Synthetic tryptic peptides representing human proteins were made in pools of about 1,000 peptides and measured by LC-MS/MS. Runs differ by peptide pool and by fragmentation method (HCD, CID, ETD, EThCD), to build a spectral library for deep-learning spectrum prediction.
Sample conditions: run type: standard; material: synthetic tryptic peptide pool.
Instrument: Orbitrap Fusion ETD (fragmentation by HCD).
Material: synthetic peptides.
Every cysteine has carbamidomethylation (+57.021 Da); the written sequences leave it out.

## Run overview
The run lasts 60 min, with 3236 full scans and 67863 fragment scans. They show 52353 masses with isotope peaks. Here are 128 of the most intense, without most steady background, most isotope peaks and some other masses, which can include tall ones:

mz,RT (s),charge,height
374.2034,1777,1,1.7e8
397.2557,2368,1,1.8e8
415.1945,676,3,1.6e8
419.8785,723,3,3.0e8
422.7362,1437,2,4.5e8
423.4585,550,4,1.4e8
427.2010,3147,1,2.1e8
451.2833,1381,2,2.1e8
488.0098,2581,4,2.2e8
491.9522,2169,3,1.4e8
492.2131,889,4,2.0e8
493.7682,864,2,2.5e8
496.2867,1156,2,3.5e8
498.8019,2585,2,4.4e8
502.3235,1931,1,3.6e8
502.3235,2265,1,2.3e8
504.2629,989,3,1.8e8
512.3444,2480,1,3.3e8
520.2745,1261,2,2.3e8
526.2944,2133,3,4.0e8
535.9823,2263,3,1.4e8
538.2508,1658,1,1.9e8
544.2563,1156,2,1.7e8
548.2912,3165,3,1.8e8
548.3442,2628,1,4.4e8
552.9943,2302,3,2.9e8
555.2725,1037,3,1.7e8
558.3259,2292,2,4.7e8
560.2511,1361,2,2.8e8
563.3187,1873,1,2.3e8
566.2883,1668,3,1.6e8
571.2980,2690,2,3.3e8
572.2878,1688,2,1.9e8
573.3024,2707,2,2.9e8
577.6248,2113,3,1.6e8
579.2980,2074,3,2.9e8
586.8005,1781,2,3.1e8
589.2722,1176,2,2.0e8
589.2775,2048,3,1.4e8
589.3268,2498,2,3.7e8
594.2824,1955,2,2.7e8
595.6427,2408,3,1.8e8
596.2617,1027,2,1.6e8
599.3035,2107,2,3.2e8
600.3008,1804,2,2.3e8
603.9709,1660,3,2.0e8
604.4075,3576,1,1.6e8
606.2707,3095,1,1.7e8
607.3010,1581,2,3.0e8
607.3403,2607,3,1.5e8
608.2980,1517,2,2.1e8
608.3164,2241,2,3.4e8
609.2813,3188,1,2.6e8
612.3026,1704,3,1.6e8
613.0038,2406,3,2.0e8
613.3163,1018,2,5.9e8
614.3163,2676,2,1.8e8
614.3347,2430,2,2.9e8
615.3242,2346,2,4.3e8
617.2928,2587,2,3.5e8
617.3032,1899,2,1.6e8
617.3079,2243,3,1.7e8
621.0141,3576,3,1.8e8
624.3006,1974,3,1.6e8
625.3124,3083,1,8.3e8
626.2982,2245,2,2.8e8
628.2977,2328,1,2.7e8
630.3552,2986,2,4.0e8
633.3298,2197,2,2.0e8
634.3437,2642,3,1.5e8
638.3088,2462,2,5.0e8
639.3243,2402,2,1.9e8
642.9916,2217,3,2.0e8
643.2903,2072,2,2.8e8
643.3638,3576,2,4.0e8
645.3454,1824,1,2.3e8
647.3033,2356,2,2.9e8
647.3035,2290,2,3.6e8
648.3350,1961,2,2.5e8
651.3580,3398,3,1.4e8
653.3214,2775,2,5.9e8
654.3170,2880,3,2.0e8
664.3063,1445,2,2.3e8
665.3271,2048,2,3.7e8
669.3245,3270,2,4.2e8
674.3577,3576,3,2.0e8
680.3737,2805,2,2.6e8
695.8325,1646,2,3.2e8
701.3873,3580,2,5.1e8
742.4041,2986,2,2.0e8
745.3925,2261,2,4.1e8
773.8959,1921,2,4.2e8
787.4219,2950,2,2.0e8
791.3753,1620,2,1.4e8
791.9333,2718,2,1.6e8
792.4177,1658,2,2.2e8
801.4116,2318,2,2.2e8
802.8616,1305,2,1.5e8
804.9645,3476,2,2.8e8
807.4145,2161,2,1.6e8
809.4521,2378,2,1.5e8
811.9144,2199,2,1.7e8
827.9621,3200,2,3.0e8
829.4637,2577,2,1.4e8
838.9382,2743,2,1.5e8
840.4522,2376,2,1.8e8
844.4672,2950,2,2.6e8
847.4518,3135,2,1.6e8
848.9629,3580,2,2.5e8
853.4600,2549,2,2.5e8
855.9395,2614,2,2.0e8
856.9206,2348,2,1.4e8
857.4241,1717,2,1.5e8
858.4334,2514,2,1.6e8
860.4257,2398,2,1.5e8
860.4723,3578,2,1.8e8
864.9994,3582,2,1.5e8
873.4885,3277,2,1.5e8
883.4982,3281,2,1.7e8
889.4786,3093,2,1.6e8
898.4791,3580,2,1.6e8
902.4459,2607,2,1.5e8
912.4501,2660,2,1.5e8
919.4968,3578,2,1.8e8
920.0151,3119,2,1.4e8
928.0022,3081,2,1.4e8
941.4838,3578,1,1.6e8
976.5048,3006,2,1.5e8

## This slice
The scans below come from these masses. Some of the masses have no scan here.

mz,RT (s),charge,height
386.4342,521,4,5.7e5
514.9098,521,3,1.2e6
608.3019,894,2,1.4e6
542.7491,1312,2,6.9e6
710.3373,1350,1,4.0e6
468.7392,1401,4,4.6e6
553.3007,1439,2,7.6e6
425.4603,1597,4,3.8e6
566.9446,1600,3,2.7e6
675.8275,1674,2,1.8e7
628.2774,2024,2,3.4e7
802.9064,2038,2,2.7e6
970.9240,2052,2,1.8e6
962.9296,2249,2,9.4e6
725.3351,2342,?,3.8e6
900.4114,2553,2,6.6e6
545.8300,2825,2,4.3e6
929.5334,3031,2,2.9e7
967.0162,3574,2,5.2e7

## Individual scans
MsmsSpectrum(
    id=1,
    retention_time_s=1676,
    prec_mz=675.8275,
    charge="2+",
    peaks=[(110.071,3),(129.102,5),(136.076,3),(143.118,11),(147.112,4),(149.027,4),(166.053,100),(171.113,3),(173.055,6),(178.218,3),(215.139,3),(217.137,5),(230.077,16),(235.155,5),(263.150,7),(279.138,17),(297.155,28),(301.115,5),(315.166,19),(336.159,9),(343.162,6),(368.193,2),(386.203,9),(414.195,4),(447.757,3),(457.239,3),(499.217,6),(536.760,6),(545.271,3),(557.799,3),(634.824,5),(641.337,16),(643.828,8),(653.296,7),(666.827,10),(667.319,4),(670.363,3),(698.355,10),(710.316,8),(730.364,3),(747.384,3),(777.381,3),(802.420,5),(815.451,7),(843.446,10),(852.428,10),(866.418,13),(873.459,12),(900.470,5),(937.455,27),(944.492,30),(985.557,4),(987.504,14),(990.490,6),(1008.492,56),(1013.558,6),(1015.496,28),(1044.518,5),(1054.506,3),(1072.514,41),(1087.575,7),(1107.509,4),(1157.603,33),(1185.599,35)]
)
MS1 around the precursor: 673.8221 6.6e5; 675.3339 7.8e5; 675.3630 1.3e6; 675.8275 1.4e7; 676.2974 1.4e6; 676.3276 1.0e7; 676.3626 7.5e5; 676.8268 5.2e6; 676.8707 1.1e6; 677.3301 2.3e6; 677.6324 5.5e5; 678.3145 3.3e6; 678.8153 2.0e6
What it could be:
1) GDGIAARGPGYGIM(ox) (99%)
Fragment assignments: 136.08 Y immonium, 143.12 int GI-CO, 166.05 y1, 171.11 int GI, 173.06 b2, 215.14 y2-CH4SO, 230.08 b3, 279.14 y2, 315.17 a4, 336.16 y3, 343.16 b4, 386.20 a5, 414.20 b5, 499.22 y4, 536.76 b12^2, 641.34 b7, 643.83 parent-CH4SO^2, 653.30 y6, 666.83 parent-H2O^2, 667.32 parent-NH3^2, 670.36 a8, 698.36 b8, 710.32 y7, 802.42 y8-CH4SO, 852.43 b10, 866.42 y8, 873.46 y9-CH4SO, 937.46 y9, 944.49 y10-CH4SO, 987.50 a11, 1008.49 y10, 1015.50 b11, 1044.52 a12, 1054.51 b12-H2O, 1072.51 b12, 1157.60 a13, 1185.60 b13

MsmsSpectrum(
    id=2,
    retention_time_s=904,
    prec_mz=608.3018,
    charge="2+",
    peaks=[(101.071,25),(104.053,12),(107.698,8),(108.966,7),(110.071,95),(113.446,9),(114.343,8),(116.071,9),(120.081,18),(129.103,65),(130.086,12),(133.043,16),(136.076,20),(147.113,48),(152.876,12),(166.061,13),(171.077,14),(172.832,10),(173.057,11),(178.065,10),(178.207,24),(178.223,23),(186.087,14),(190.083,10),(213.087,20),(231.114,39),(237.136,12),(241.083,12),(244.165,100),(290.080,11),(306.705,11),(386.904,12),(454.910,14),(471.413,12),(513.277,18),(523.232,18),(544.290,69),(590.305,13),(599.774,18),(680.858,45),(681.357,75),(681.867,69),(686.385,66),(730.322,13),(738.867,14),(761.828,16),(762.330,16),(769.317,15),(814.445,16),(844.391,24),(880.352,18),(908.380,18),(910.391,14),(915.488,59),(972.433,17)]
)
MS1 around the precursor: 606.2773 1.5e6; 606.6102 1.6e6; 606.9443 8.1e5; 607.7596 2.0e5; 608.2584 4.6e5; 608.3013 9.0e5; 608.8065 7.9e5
What it could be:
1) DGQTQSQNLPK (99%)
Fragment assignments: 101.07 Q immonium, 129.10 y1-H2O, 130.09 y1-NH3, 147.11 y1, 173.06 b2, 244.17 y2, 513.28 y9-H2O^2, 599.77 parent-NH3^2, 686.39 y6, 814.45 y7, 915.49 y8, 972.43 b9

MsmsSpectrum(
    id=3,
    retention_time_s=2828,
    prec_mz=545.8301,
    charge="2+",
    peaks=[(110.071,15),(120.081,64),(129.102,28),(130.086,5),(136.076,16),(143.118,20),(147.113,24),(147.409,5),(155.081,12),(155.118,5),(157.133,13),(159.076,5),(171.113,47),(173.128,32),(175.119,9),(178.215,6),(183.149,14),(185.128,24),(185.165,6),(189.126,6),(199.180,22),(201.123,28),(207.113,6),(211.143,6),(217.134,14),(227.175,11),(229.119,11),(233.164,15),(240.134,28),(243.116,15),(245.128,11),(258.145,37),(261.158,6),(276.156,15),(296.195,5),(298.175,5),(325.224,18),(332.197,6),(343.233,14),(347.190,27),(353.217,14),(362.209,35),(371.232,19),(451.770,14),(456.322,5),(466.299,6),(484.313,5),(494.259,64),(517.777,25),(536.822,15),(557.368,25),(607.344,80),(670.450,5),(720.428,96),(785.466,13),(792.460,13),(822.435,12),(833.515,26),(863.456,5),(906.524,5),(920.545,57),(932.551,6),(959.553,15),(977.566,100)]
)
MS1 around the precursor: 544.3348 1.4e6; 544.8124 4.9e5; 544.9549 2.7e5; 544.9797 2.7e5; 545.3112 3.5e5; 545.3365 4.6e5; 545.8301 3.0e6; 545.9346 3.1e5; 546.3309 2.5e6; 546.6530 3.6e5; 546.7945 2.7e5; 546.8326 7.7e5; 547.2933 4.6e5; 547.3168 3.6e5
What it could be:
1) LGSLLIFAEK (99%)
Fragment assignments: 120.08 F immonium, 129.10 y1-H2O, 130.09 y1-NH3, 143.12 a2, 147.11 y1, 171.11 b2, 173.13 int SL-CO, 199.18 int LL-CO, 201.12 int SL, 227.18 int LL, 233.16 int IF-CO, 240.13 b3-H2O, 258.15 b3, 261.16 int IF, 276.16 y2, 332.20 int IFA, 343.23 a4, 347.19 y3, 353.22 b4-H2O, 371.23 b4, 451.77 y8-H2O^2, 456.32 a5, 466.30 b5-H2O, 484.31 b5, 494.26 y4, 536.82 parent-H2O^2, 607.34 y5, 720.43 y6, 833.52 y7, 920.55 y8, 959.55 y9-H2O, 977.57 y9

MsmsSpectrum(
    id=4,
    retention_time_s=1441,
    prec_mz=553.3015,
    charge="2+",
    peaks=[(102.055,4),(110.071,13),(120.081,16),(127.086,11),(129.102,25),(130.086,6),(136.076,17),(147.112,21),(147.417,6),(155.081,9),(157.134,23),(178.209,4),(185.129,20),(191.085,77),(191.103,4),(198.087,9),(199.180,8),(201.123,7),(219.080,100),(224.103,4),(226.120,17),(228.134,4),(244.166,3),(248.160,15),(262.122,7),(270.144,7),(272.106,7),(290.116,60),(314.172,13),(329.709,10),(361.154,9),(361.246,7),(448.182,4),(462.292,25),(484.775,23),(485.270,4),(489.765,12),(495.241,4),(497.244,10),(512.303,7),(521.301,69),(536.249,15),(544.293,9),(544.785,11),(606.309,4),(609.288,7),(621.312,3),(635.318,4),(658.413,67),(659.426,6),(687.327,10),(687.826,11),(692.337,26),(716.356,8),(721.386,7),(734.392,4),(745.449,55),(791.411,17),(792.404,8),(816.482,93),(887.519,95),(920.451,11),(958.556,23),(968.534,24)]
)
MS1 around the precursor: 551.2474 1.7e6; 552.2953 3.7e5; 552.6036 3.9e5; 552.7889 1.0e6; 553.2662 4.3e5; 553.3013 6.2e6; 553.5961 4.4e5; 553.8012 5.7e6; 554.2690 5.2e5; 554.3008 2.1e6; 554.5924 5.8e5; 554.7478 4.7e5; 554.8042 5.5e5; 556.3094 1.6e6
What it could be:
1) M(ox)AAASPVTLTK (99%)
Fragment assignments: 129.10 y1-H2O, 130.09 y1-NH3, 147.11 y1, 155.08 b2-CH4SO, 191.09 a2, 201.12 int VT, 219.08 b2, 226.12 b3-CH4SO, 248.16 y2, 262.12 a3, 272.11 b3-H2O, 290.12 b3, 329.71 y6^2, 361.15 b4, 361.25 y3, 448.18 b5, 462.29 y4, 512.30 int PVTLT, 521.30 parent-CH4SO^2, 544.29 parent-H2O^2, 544.79 parent-NH3^2, 658.41 y6, 659.43 y6 isotope, 745.45 y7, 816.48 y8, 887.52 y9, 958.56 y10

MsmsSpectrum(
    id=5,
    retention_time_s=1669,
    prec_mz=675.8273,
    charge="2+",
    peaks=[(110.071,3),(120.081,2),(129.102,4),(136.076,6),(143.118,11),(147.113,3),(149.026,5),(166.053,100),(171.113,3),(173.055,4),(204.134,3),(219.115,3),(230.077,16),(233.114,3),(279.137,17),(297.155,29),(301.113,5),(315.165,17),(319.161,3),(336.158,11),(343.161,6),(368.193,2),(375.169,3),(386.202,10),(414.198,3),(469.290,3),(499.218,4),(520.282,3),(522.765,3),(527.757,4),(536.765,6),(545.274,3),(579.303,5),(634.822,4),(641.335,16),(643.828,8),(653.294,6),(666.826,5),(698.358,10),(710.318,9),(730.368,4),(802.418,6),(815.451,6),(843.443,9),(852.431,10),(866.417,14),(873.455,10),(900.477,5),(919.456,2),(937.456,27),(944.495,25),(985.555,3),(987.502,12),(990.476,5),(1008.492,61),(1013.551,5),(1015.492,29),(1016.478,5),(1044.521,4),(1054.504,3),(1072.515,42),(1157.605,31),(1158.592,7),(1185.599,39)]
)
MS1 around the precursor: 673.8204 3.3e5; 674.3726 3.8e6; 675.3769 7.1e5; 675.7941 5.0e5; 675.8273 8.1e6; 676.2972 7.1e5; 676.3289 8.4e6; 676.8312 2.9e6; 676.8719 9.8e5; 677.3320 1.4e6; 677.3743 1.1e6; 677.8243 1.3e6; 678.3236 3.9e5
Same precursor as scan 1 and at about the same time. Recurring here: that scan's y2, y3, y4, y6, y7, y8, y9 and y10.
What it could be:
1) GDGIAARGPGYGIM(ox) (99%)
Fragment assignments: 136.08 Y immonium, 143.12 int GI-CO, 166.05 y1, 171.11 int GI, 173.06 b2, 230.08 b3, 279.14 y2, 315.17 a4, 336.16 y3, 343.16 b4, 375.17 int GPGY, 386.20 a5, 414.20 b5, 499.22 y4, 527.76 b12-H2O^2, 536.77 b12^2, 641.34 b7, 643.83 parent-CH4SO^2, 653.29 y6, 666.83 parent-H2O^2, 698.36 b8, 710.32 y7, 802.42 y8-CH4SO, 852.43 b10, 866.42 y8, 873.46 y9-CH4SO, 937.46 y9, 944.50 y10-CH4SO, 987.50 a11, 1008.49 y10, 1015.49 b11, 1016.48 b11 isotope, 1044.52 a12, 1054.50 b12-H2O, 1072.52 b12, 1157.61 a13, 1158.59 a13 isotope, 1185.60 b13

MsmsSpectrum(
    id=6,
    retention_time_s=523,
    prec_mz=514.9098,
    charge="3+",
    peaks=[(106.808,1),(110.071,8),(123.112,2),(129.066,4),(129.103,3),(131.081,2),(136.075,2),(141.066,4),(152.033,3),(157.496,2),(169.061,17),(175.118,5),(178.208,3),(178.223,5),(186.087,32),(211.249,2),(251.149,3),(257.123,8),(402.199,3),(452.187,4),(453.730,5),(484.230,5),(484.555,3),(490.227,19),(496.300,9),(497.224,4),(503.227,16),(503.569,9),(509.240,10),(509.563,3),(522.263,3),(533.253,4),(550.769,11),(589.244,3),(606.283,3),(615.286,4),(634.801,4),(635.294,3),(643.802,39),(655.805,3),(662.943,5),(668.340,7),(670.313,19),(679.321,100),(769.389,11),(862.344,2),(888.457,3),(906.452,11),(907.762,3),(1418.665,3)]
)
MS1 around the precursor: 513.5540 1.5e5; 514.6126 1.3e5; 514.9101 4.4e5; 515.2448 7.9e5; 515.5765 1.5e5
What it could be:
1) GQAGEGHHTGDLAHR (99%)
Fragment assignments: 110.07 H immonium, 129.07 int AG, 169.06 b2-NH3, 175.12 y1, 186.09 b2, 257.12 b3, 453.73 y8^2, 496.30 y4, 522.26 y9^2, 550.77 y10^2, 606.28 y11-H2O^2, 615.29 y11^2, 634.80 y12-H2O^2, 635.29 y12-NH3^2, 643.80 y12^2, 668.34 y6, 670.31 y13-H2O^2, 679.32 y13^2, 769.39 y7, 906.45 y8

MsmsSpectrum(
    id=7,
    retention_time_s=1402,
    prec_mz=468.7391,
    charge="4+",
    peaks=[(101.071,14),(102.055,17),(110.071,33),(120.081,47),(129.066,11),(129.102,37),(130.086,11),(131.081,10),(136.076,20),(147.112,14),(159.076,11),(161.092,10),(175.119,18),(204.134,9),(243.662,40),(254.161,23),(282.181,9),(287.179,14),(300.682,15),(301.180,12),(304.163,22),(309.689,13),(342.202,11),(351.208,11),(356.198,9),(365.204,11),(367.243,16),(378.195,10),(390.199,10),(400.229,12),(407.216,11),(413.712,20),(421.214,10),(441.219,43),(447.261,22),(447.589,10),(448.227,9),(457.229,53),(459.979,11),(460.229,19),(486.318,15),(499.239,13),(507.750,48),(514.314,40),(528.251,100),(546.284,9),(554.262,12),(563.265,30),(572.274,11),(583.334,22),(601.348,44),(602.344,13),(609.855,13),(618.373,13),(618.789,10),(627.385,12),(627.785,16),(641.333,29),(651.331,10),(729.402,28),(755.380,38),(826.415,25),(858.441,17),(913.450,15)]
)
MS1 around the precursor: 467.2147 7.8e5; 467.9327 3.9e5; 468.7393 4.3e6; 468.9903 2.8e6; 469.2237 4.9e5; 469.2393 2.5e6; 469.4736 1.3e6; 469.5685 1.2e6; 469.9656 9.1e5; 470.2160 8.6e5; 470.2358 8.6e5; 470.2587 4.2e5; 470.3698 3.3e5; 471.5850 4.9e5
What it could be:
1) PRLFSQETSANISHER (99%)
Fragment assignments: 101.07 Q immonium, 102.06 E immonium, 110.07 H immonium, 120.08 F immonium, 131.08 int SA-CO, 159.08 int SA, 175.12 y1, 254.16 b2, 301.18 b5^2, 304.16 y2, 356.20 b6-H2O^2, 365.20 b6^2, 367.24 b3, 378.20 y6^2, 413.71 y7^2, 421.21 b7-NH3^2, 441.22 y3, 448.23 y8-H2O^2, 457.23 y8^2, 486.32 a4, 499.24 y9-NH3^2, 507.75 y9^2, 514.31 b4, 528.25 y4, 563.27 y10-H2O^2, 572.27 y10^2, 583.33 b5-H2O, 601.35 b5, 602.34 b5 isotope, 627.79 y11-NH3^2, 641.33 y5, 729.40 b6, 755.38 y6, 826.42 y7, 858.44 b7, 913.45 y8

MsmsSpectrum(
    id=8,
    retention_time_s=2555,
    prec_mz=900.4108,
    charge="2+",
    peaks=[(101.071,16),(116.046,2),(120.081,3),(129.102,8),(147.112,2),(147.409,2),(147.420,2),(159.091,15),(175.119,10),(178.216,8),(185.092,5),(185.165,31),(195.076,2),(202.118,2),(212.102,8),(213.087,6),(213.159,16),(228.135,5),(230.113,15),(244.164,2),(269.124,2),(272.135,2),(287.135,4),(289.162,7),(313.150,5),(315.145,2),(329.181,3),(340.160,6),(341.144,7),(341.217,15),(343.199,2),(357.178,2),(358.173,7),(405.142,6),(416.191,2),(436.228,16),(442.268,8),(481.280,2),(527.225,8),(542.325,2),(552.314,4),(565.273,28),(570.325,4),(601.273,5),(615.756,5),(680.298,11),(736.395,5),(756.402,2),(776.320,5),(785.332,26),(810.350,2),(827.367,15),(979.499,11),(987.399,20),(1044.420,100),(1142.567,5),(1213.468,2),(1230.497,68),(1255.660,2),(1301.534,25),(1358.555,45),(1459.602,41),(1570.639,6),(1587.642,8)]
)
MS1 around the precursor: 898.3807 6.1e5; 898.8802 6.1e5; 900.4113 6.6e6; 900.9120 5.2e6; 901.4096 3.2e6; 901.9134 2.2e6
What it could be:
1) LVQTGAWGCFDEFNR (99%)
Fragment assignments: 101.07 Q immonium, 120.08 F immonium, 159.09 W immonium, 175.12 y1, 185.17 a2, 202.12 int QT-CO, 212.10 int QT-H2O, 213.16 b2, 228.14 int VQ, 230.11 int QT, 269.12 int QTG-H2O, 272.14 y2-NH3, 287.14 int QTG, 289.16 y2, 315.15 int GAW, 329.18 int VQT, 341.22 b3, 358.17 int QTGA, 416.19 int TGAW, 436.23 y3, 442.27 b4, 481.28 b5-H2O, 542.33 a6, 552.31 b6-H2O, 565.27 y4, 570.33 b6, 615.76 y9^2, 680.30 y5, 756.40 b7, 785.33 y13-H2O^2, 827.37 y6, 987.40 y7, 1044.42 y8, 1213.47 y9-NH3, 1230.50 y9, 1301.53 y10, 1358.56 y11, 1459.60 y12, 1570.64 y13-NH3

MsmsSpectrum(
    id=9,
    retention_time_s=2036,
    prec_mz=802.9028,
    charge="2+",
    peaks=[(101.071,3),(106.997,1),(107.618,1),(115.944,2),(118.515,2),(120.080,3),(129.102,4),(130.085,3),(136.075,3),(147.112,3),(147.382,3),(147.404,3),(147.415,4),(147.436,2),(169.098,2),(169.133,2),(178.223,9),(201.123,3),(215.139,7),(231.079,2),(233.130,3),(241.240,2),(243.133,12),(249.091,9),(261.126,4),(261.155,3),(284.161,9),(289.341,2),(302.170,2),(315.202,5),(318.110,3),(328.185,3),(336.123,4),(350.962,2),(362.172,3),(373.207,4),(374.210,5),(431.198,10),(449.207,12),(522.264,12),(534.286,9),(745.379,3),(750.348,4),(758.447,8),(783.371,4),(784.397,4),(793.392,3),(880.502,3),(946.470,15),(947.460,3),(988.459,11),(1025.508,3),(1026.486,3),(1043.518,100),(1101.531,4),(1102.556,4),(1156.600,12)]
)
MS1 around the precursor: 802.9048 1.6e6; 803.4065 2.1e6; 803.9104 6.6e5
What it could be:
1) ISTM(ox)LPPVSECINK (99%)
Fragment assignments: 129.10 y1-H2O, 130.09 y1-NH3, 147.11 y1, 201.12 b2, 231.08 int TM(ox)-H2O, 233.13 int M(ox)L-CO, 249.09 int TM(ox), 261.13 int M(ox)L, 261.16 y2, 284.16 b3-H2O, 302.17 b3, 318.11 int STM(ox)-H2O, 336.12 int STM(ox), 362.17 int TM(ox)L, 431.20 b4-H2O, 449.21 b4, 522.26 y9^2, 750.35 y6, 946.47 y8, 947.46 y8 isotope, 1025.51 y9-H2O, 1026.49 y9-NH3, 1043.52 y9, 1156.60 y10

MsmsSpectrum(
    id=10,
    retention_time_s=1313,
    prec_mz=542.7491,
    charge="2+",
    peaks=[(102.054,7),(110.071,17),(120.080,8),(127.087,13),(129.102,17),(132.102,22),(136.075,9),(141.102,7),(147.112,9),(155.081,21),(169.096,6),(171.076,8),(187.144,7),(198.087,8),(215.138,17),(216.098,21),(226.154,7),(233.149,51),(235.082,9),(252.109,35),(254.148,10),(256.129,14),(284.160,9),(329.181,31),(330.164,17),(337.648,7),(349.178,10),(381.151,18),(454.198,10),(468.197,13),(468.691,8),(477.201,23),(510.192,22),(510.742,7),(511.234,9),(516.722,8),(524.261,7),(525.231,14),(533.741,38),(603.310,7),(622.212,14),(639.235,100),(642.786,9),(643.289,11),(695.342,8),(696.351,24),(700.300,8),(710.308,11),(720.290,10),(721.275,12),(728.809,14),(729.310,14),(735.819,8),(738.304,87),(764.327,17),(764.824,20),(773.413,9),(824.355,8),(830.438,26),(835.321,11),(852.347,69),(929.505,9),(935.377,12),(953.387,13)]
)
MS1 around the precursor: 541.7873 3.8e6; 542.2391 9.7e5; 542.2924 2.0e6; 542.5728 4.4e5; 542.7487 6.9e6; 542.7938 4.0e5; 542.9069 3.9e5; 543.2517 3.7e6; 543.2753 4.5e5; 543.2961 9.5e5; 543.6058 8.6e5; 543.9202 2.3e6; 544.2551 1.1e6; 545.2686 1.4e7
What it could be:
1) NHEEEVNTL (99%)
Fragment assignments: 102.05 E immonium, 110.07 H immonium, 132.10 y1, 198.09 int NT-H2O, 215.14 y2-H2O, 216.10 int NT, 233.15 y2, 235.08 b2-NH3, 252.11 b2, 329.18 y3-H2O, 330.16 y3-NH3, 381.15 b3, 468.20 b8-H2O^2, 468.69 b8-NH3^2, 477.20 b8^2, 510.19 b4, 533.74 parent-H2O^2, 622.21 b5-NH3, 639.24 b5, 710.31 a6, 720.29 b6-H2O, 721.28 b6-NH3, 738.30 b6, 824.36 a7, 835.32 b7-NH3, 852.35 b7, 935.38 b8-H2O, 953.39 b8

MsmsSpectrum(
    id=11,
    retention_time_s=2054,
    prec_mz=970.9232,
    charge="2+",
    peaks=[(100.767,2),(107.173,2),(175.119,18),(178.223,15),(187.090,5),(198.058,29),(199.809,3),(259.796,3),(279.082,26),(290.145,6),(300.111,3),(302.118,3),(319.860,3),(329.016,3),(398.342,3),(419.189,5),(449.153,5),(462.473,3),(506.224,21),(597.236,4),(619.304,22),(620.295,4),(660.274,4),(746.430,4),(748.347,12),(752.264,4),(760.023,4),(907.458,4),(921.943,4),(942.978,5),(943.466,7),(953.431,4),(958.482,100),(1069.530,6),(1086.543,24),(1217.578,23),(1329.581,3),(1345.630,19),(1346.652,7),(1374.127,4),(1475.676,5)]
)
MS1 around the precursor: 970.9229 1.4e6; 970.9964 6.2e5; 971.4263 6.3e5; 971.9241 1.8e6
What it could be:
1) MM(ox)STEQMQPLELSEDR (60%)
2) M(ox)MSTEQMQPLELSEDR (40%)
Too few site-determining ions to place the modification firmly.
Fragment assignments, assuming the first: 175.12 y1, 279.08 b2, 290.15 y2, 302.12 b3-CH4SO, 419.19 y3, 449.15 b4-H2O, 506.22 y4, 619.30 y5, 660.27 b6-CH4SO, 748.35 y6, 958.48 y8, 1086.54 y9, 1217.58 y10, 1345.63 y11, 1346.65 y11 isotope

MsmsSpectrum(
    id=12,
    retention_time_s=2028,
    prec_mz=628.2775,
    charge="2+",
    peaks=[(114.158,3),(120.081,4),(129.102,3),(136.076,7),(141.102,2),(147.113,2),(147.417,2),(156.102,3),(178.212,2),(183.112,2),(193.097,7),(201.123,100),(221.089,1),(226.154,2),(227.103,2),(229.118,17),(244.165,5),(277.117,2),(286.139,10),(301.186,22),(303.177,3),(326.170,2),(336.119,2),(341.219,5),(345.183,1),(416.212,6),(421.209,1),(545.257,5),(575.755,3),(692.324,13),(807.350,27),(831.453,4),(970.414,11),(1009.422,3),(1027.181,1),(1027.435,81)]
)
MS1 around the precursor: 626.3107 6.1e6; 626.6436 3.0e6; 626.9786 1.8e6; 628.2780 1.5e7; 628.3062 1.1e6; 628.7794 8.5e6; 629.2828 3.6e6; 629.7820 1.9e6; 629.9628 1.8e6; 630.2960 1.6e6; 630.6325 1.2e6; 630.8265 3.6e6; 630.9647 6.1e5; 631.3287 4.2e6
What it could be:
1) DIGYDFEDGPK (99%)
Fragment assignments: 120.08 F immonium, 129.10 y1-H2O, 136.08 Y immonium, 147.11 y1, 193.10 int GY-CO, 201.12 a2, 221.09 int GY, 226.15 y2-H2O, 229.12 b2, 244.17 y2, 277.12 int FE, 286.14 b3, 301.19 y3, 336.12 int GYD, 416.21 y4, 545.26 y5, 692.32 y6, 807.35 y7, 970.41 y8, 1009.42 y9-H2O, 1027.44 y9

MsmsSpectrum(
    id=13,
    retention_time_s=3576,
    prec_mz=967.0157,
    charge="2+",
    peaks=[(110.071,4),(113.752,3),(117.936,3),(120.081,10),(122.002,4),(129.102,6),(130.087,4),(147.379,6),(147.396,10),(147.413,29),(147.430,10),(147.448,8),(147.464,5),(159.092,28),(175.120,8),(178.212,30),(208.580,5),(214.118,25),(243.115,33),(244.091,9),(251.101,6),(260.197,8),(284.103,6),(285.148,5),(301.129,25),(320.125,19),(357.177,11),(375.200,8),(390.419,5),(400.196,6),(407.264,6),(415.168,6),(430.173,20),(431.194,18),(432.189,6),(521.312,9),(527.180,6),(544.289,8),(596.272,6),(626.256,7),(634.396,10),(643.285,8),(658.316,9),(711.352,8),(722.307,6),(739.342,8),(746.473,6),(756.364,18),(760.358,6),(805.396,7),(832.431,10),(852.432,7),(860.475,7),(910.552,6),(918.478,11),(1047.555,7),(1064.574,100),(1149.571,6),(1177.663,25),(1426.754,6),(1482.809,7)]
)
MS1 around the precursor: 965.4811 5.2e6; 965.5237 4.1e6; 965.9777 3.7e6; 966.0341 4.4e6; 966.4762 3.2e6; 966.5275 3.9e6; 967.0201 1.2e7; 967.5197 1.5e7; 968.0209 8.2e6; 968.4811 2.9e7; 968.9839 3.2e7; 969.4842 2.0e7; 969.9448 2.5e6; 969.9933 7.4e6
What it could be:
1) VNWNEILPGFEINFIK (99%)
Fragment assignments: 120.08 F immonium, 129.10 y1-H2O, 130.09 y1-NH3, 159.09 W immonium, 214.12 b2, 244.09 int NE, 260.20 y2, 301.13 int NW, 357.18 int NEI, 375.20 int INF, 400.20 b3, 407.26 y3, 415.17 int NWN, 430.17 int WNE, 431.19 int PGFE, 521.31 y4, 626.26 b5-NH3, 634.40 y5, 643.29 b5, 658.32 int PGFEIN, 739.34 b6-NH3, 756.36 b6, 852.43 b7-NH3, 1047.56 y9-NH3, 1064.57 y9, 1177.66 y10

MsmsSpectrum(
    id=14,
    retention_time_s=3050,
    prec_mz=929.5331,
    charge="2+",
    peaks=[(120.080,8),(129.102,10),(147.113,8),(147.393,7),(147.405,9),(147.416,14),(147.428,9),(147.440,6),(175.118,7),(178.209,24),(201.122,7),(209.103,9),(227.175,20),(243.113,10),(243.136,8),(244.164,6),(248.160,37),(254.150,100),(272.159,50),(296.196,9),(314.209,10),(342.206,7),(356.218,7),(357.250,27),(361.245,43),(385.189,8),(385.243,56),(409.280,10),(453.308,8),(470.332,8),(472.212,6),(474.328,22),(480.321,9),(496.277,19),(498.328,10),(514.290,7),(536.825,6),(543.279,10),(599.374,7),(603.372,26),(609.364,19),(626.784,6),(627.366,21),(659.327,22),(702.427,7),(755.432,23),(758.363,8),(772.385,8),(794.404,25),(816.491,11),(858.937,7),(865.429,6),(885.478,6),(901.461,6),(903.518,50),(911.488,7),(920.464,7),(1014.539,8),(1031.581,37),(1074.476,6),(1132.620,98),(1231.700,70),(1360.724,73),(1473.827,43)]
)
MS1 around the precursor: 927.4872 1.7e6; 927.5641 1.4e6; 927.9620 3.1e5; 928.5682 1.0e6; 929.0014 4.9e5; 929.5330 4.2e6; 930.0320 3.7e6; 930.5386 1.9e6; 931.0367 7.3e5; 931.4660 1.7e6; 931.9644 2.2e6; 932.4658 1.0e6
What it could be:
1) ASLLLEVTQSNVEIITK (99%)
Fragment assignments: 129.10 y1-H2O, 147.11 y1, 201.12 int SL, 227.18 int LL, 243.14 int LE, 244.16 a3, 248.16 y2, 254.15 b3-H2O, 272.16 b3, 296.20 int SLL-H2O, 314.21 int SLL, 342.21 int LEV, 356.22 int LLE, 357.25 a4, 361.25 y3, 385.24 b4, 470.33 a5, 474.33 y4, 480.32 b5-H2O, 498.33 b5, 599.37 a6, 603.37 y5, 609.36 b6-H2O, 627.37 b6, 702.43 y6, 816.49 y7, 885.48 y8-H2O, 903.52 y8, 1014.54 y9-NH3, 1031.58 y9, 1132.62 y10, 1231.70 y11, 1360.72 y12, 1473.83 y13

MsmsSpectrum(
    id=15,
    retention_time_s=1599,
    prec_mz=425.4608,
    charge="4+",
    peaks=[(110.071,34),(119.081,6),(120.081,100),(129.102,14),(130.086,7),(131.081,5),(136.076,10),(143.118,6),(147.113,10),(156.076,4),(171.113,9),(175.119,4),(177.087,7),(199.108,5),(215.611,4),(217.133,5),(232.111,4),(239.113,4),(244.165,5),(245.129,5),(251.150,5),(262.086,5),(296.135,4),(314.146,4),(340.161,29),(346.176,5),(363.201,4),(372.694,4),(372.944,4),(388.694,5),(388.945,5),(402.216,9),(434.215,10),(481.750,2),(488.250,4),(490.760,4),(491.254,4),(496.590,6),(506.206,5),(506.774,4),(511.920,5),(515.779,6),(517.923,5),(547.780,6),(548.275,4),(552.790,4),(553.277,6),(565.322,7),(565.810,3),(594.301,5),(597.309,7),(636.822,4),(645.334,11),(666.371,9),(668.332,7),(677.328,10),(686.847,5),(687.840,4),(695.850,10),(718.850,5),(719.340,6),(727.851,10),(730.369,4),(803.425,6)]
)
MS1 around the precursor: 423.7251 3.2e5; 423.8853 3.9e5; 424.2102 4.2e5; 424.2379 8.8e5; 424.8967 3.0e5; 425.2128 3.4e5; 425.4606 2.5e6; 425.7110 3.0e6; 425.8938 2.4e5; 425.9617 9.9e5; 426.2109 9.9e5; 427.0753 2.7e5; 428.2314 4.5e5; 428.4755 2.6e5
What it could be:
1) FPTCVNLHM(ox)RIHTG (99%)
Fragment assignments: 110.07 H immonium, 120.08 F immonium, 171.11 int PT-CO, 177.09 y2, 199.11 int PT, 217.13 a2, 239.11 int HT, 245.13 b2, 251.15 int LH, 262.09 int TC, 296.14 y3-H2O, 314.15 y3, 346.18 b3, 388.69 y13^4, 388.95 y13^4 isotope, 402.22 y7-CH4SO^2, 434.22 y7^2, 481.75 y8-H2O^2, 490.76 y8^2, 491.25 y8^2 isotope, 506.21 b4, 515.78 y9-CH4SO^2, 517.92 y13^3, 547.78 y9^2, 548.28 y9^2 isotope, 565.32 y5-H2O, 597.31 y10^2, 645.33 y11-CH4SO^2, 666.37 y6-CH4SO, 668.33 y11-H2O^2, 677.33 y11^2, 695.85 y12-CH4SO^2, 718.85 y12-H2O^2, 719.34 y12-H2O^2 isotope, 727.85 y12^2, 730.37 y6, 803.43 y7-CH4SO

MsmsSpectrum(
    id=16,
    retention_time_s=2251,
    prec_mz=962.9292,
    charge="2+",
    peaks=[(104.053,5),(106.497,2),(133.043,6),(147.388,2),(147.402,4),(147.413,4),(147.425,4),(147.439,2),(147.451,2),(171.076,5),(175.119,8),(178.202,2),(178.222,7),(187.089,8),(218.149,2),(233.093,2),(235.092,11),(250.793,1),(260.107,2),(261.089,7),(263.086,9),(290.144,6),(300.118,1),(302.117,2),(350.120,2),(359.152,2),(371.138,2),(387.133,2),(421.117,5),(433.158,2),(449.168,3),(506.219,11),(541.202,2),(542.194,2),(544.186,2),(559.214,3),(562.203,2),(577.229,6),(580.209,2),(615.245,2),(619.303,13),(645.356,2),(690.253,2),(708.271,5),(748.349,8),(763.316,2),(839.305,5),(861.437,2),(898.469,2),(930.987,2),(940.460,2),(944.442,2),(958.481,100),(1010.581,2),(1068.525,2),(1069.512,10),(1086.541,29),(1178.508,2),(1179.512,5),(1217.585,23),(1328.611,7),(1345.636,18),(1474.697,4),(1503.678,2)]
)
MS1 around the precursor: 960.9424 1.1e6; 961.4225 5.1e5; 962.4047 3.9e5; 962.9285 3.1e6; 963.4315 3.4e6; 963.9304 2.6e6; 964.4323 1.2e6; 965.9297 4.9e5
What it could be:
1) MMSTEQMQPLELSEDR (99%)
Fragment assignments: 104.05 M immonium, 175.12 y1, 235.09 a2, 260.11 int QM, 263.09 b2, 290.14 y2, 350.12 b3, 359.15 int TEQ, 433.16 b4-H2O, 449.17 int MSTE, 506.22 y4, 562.20 b5-H2O, 580.21 b5, 619.30 y5, 690.25 b6-H2O, 708.27 b6, 748.35 y6, 839.31 b7, 861.44 y7, 940.46 y8-H2O, 958.48 y8, 1068.53 y9-H2O, 1069.51 y9-NH3, 1086.54 y9, 1217.59 y10, 1328.61 y11-NH3, 1345.64 y11, 1474.70 y12

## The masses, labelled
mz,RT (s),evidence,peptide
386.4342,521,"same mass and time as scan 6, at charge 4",GQAGEGHHTGDLAHR
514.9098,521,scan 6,GQAGEGHHTGDLAHR
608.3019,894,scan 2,DGQTQSQNLPK
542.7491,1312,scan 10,NHEEEVNTL
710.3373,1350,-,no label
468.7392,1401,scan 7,PRLFSQETSANISHER
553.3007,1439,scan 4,M(ox)AAASPVTLTK
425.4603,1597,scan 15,FPTCVNLHM(ox)RIHTG
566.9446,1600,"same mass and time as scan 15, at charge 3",FPTCVNLHM(ox)RIHTG
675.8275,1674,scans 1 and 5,GDGIAARGPGYGIM(ox)
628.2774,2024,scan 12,DIGYDFEDGPK
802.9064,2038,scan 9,ISTM(ox)LPPVSECINK
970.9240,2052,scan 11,MM(ox)STEQMQPLELSEDR (site uncertain)
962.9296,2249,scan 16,MMSTEQMQPLELSEDR
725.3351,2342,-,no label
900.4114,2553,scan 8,LVQTGAWGCFDEFNR
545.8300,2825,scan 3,LGSLLIFAEK
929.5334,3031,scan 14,ASLLLEVTQSNVEIITK
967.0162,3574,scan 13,VNWNEILPGFEINFIK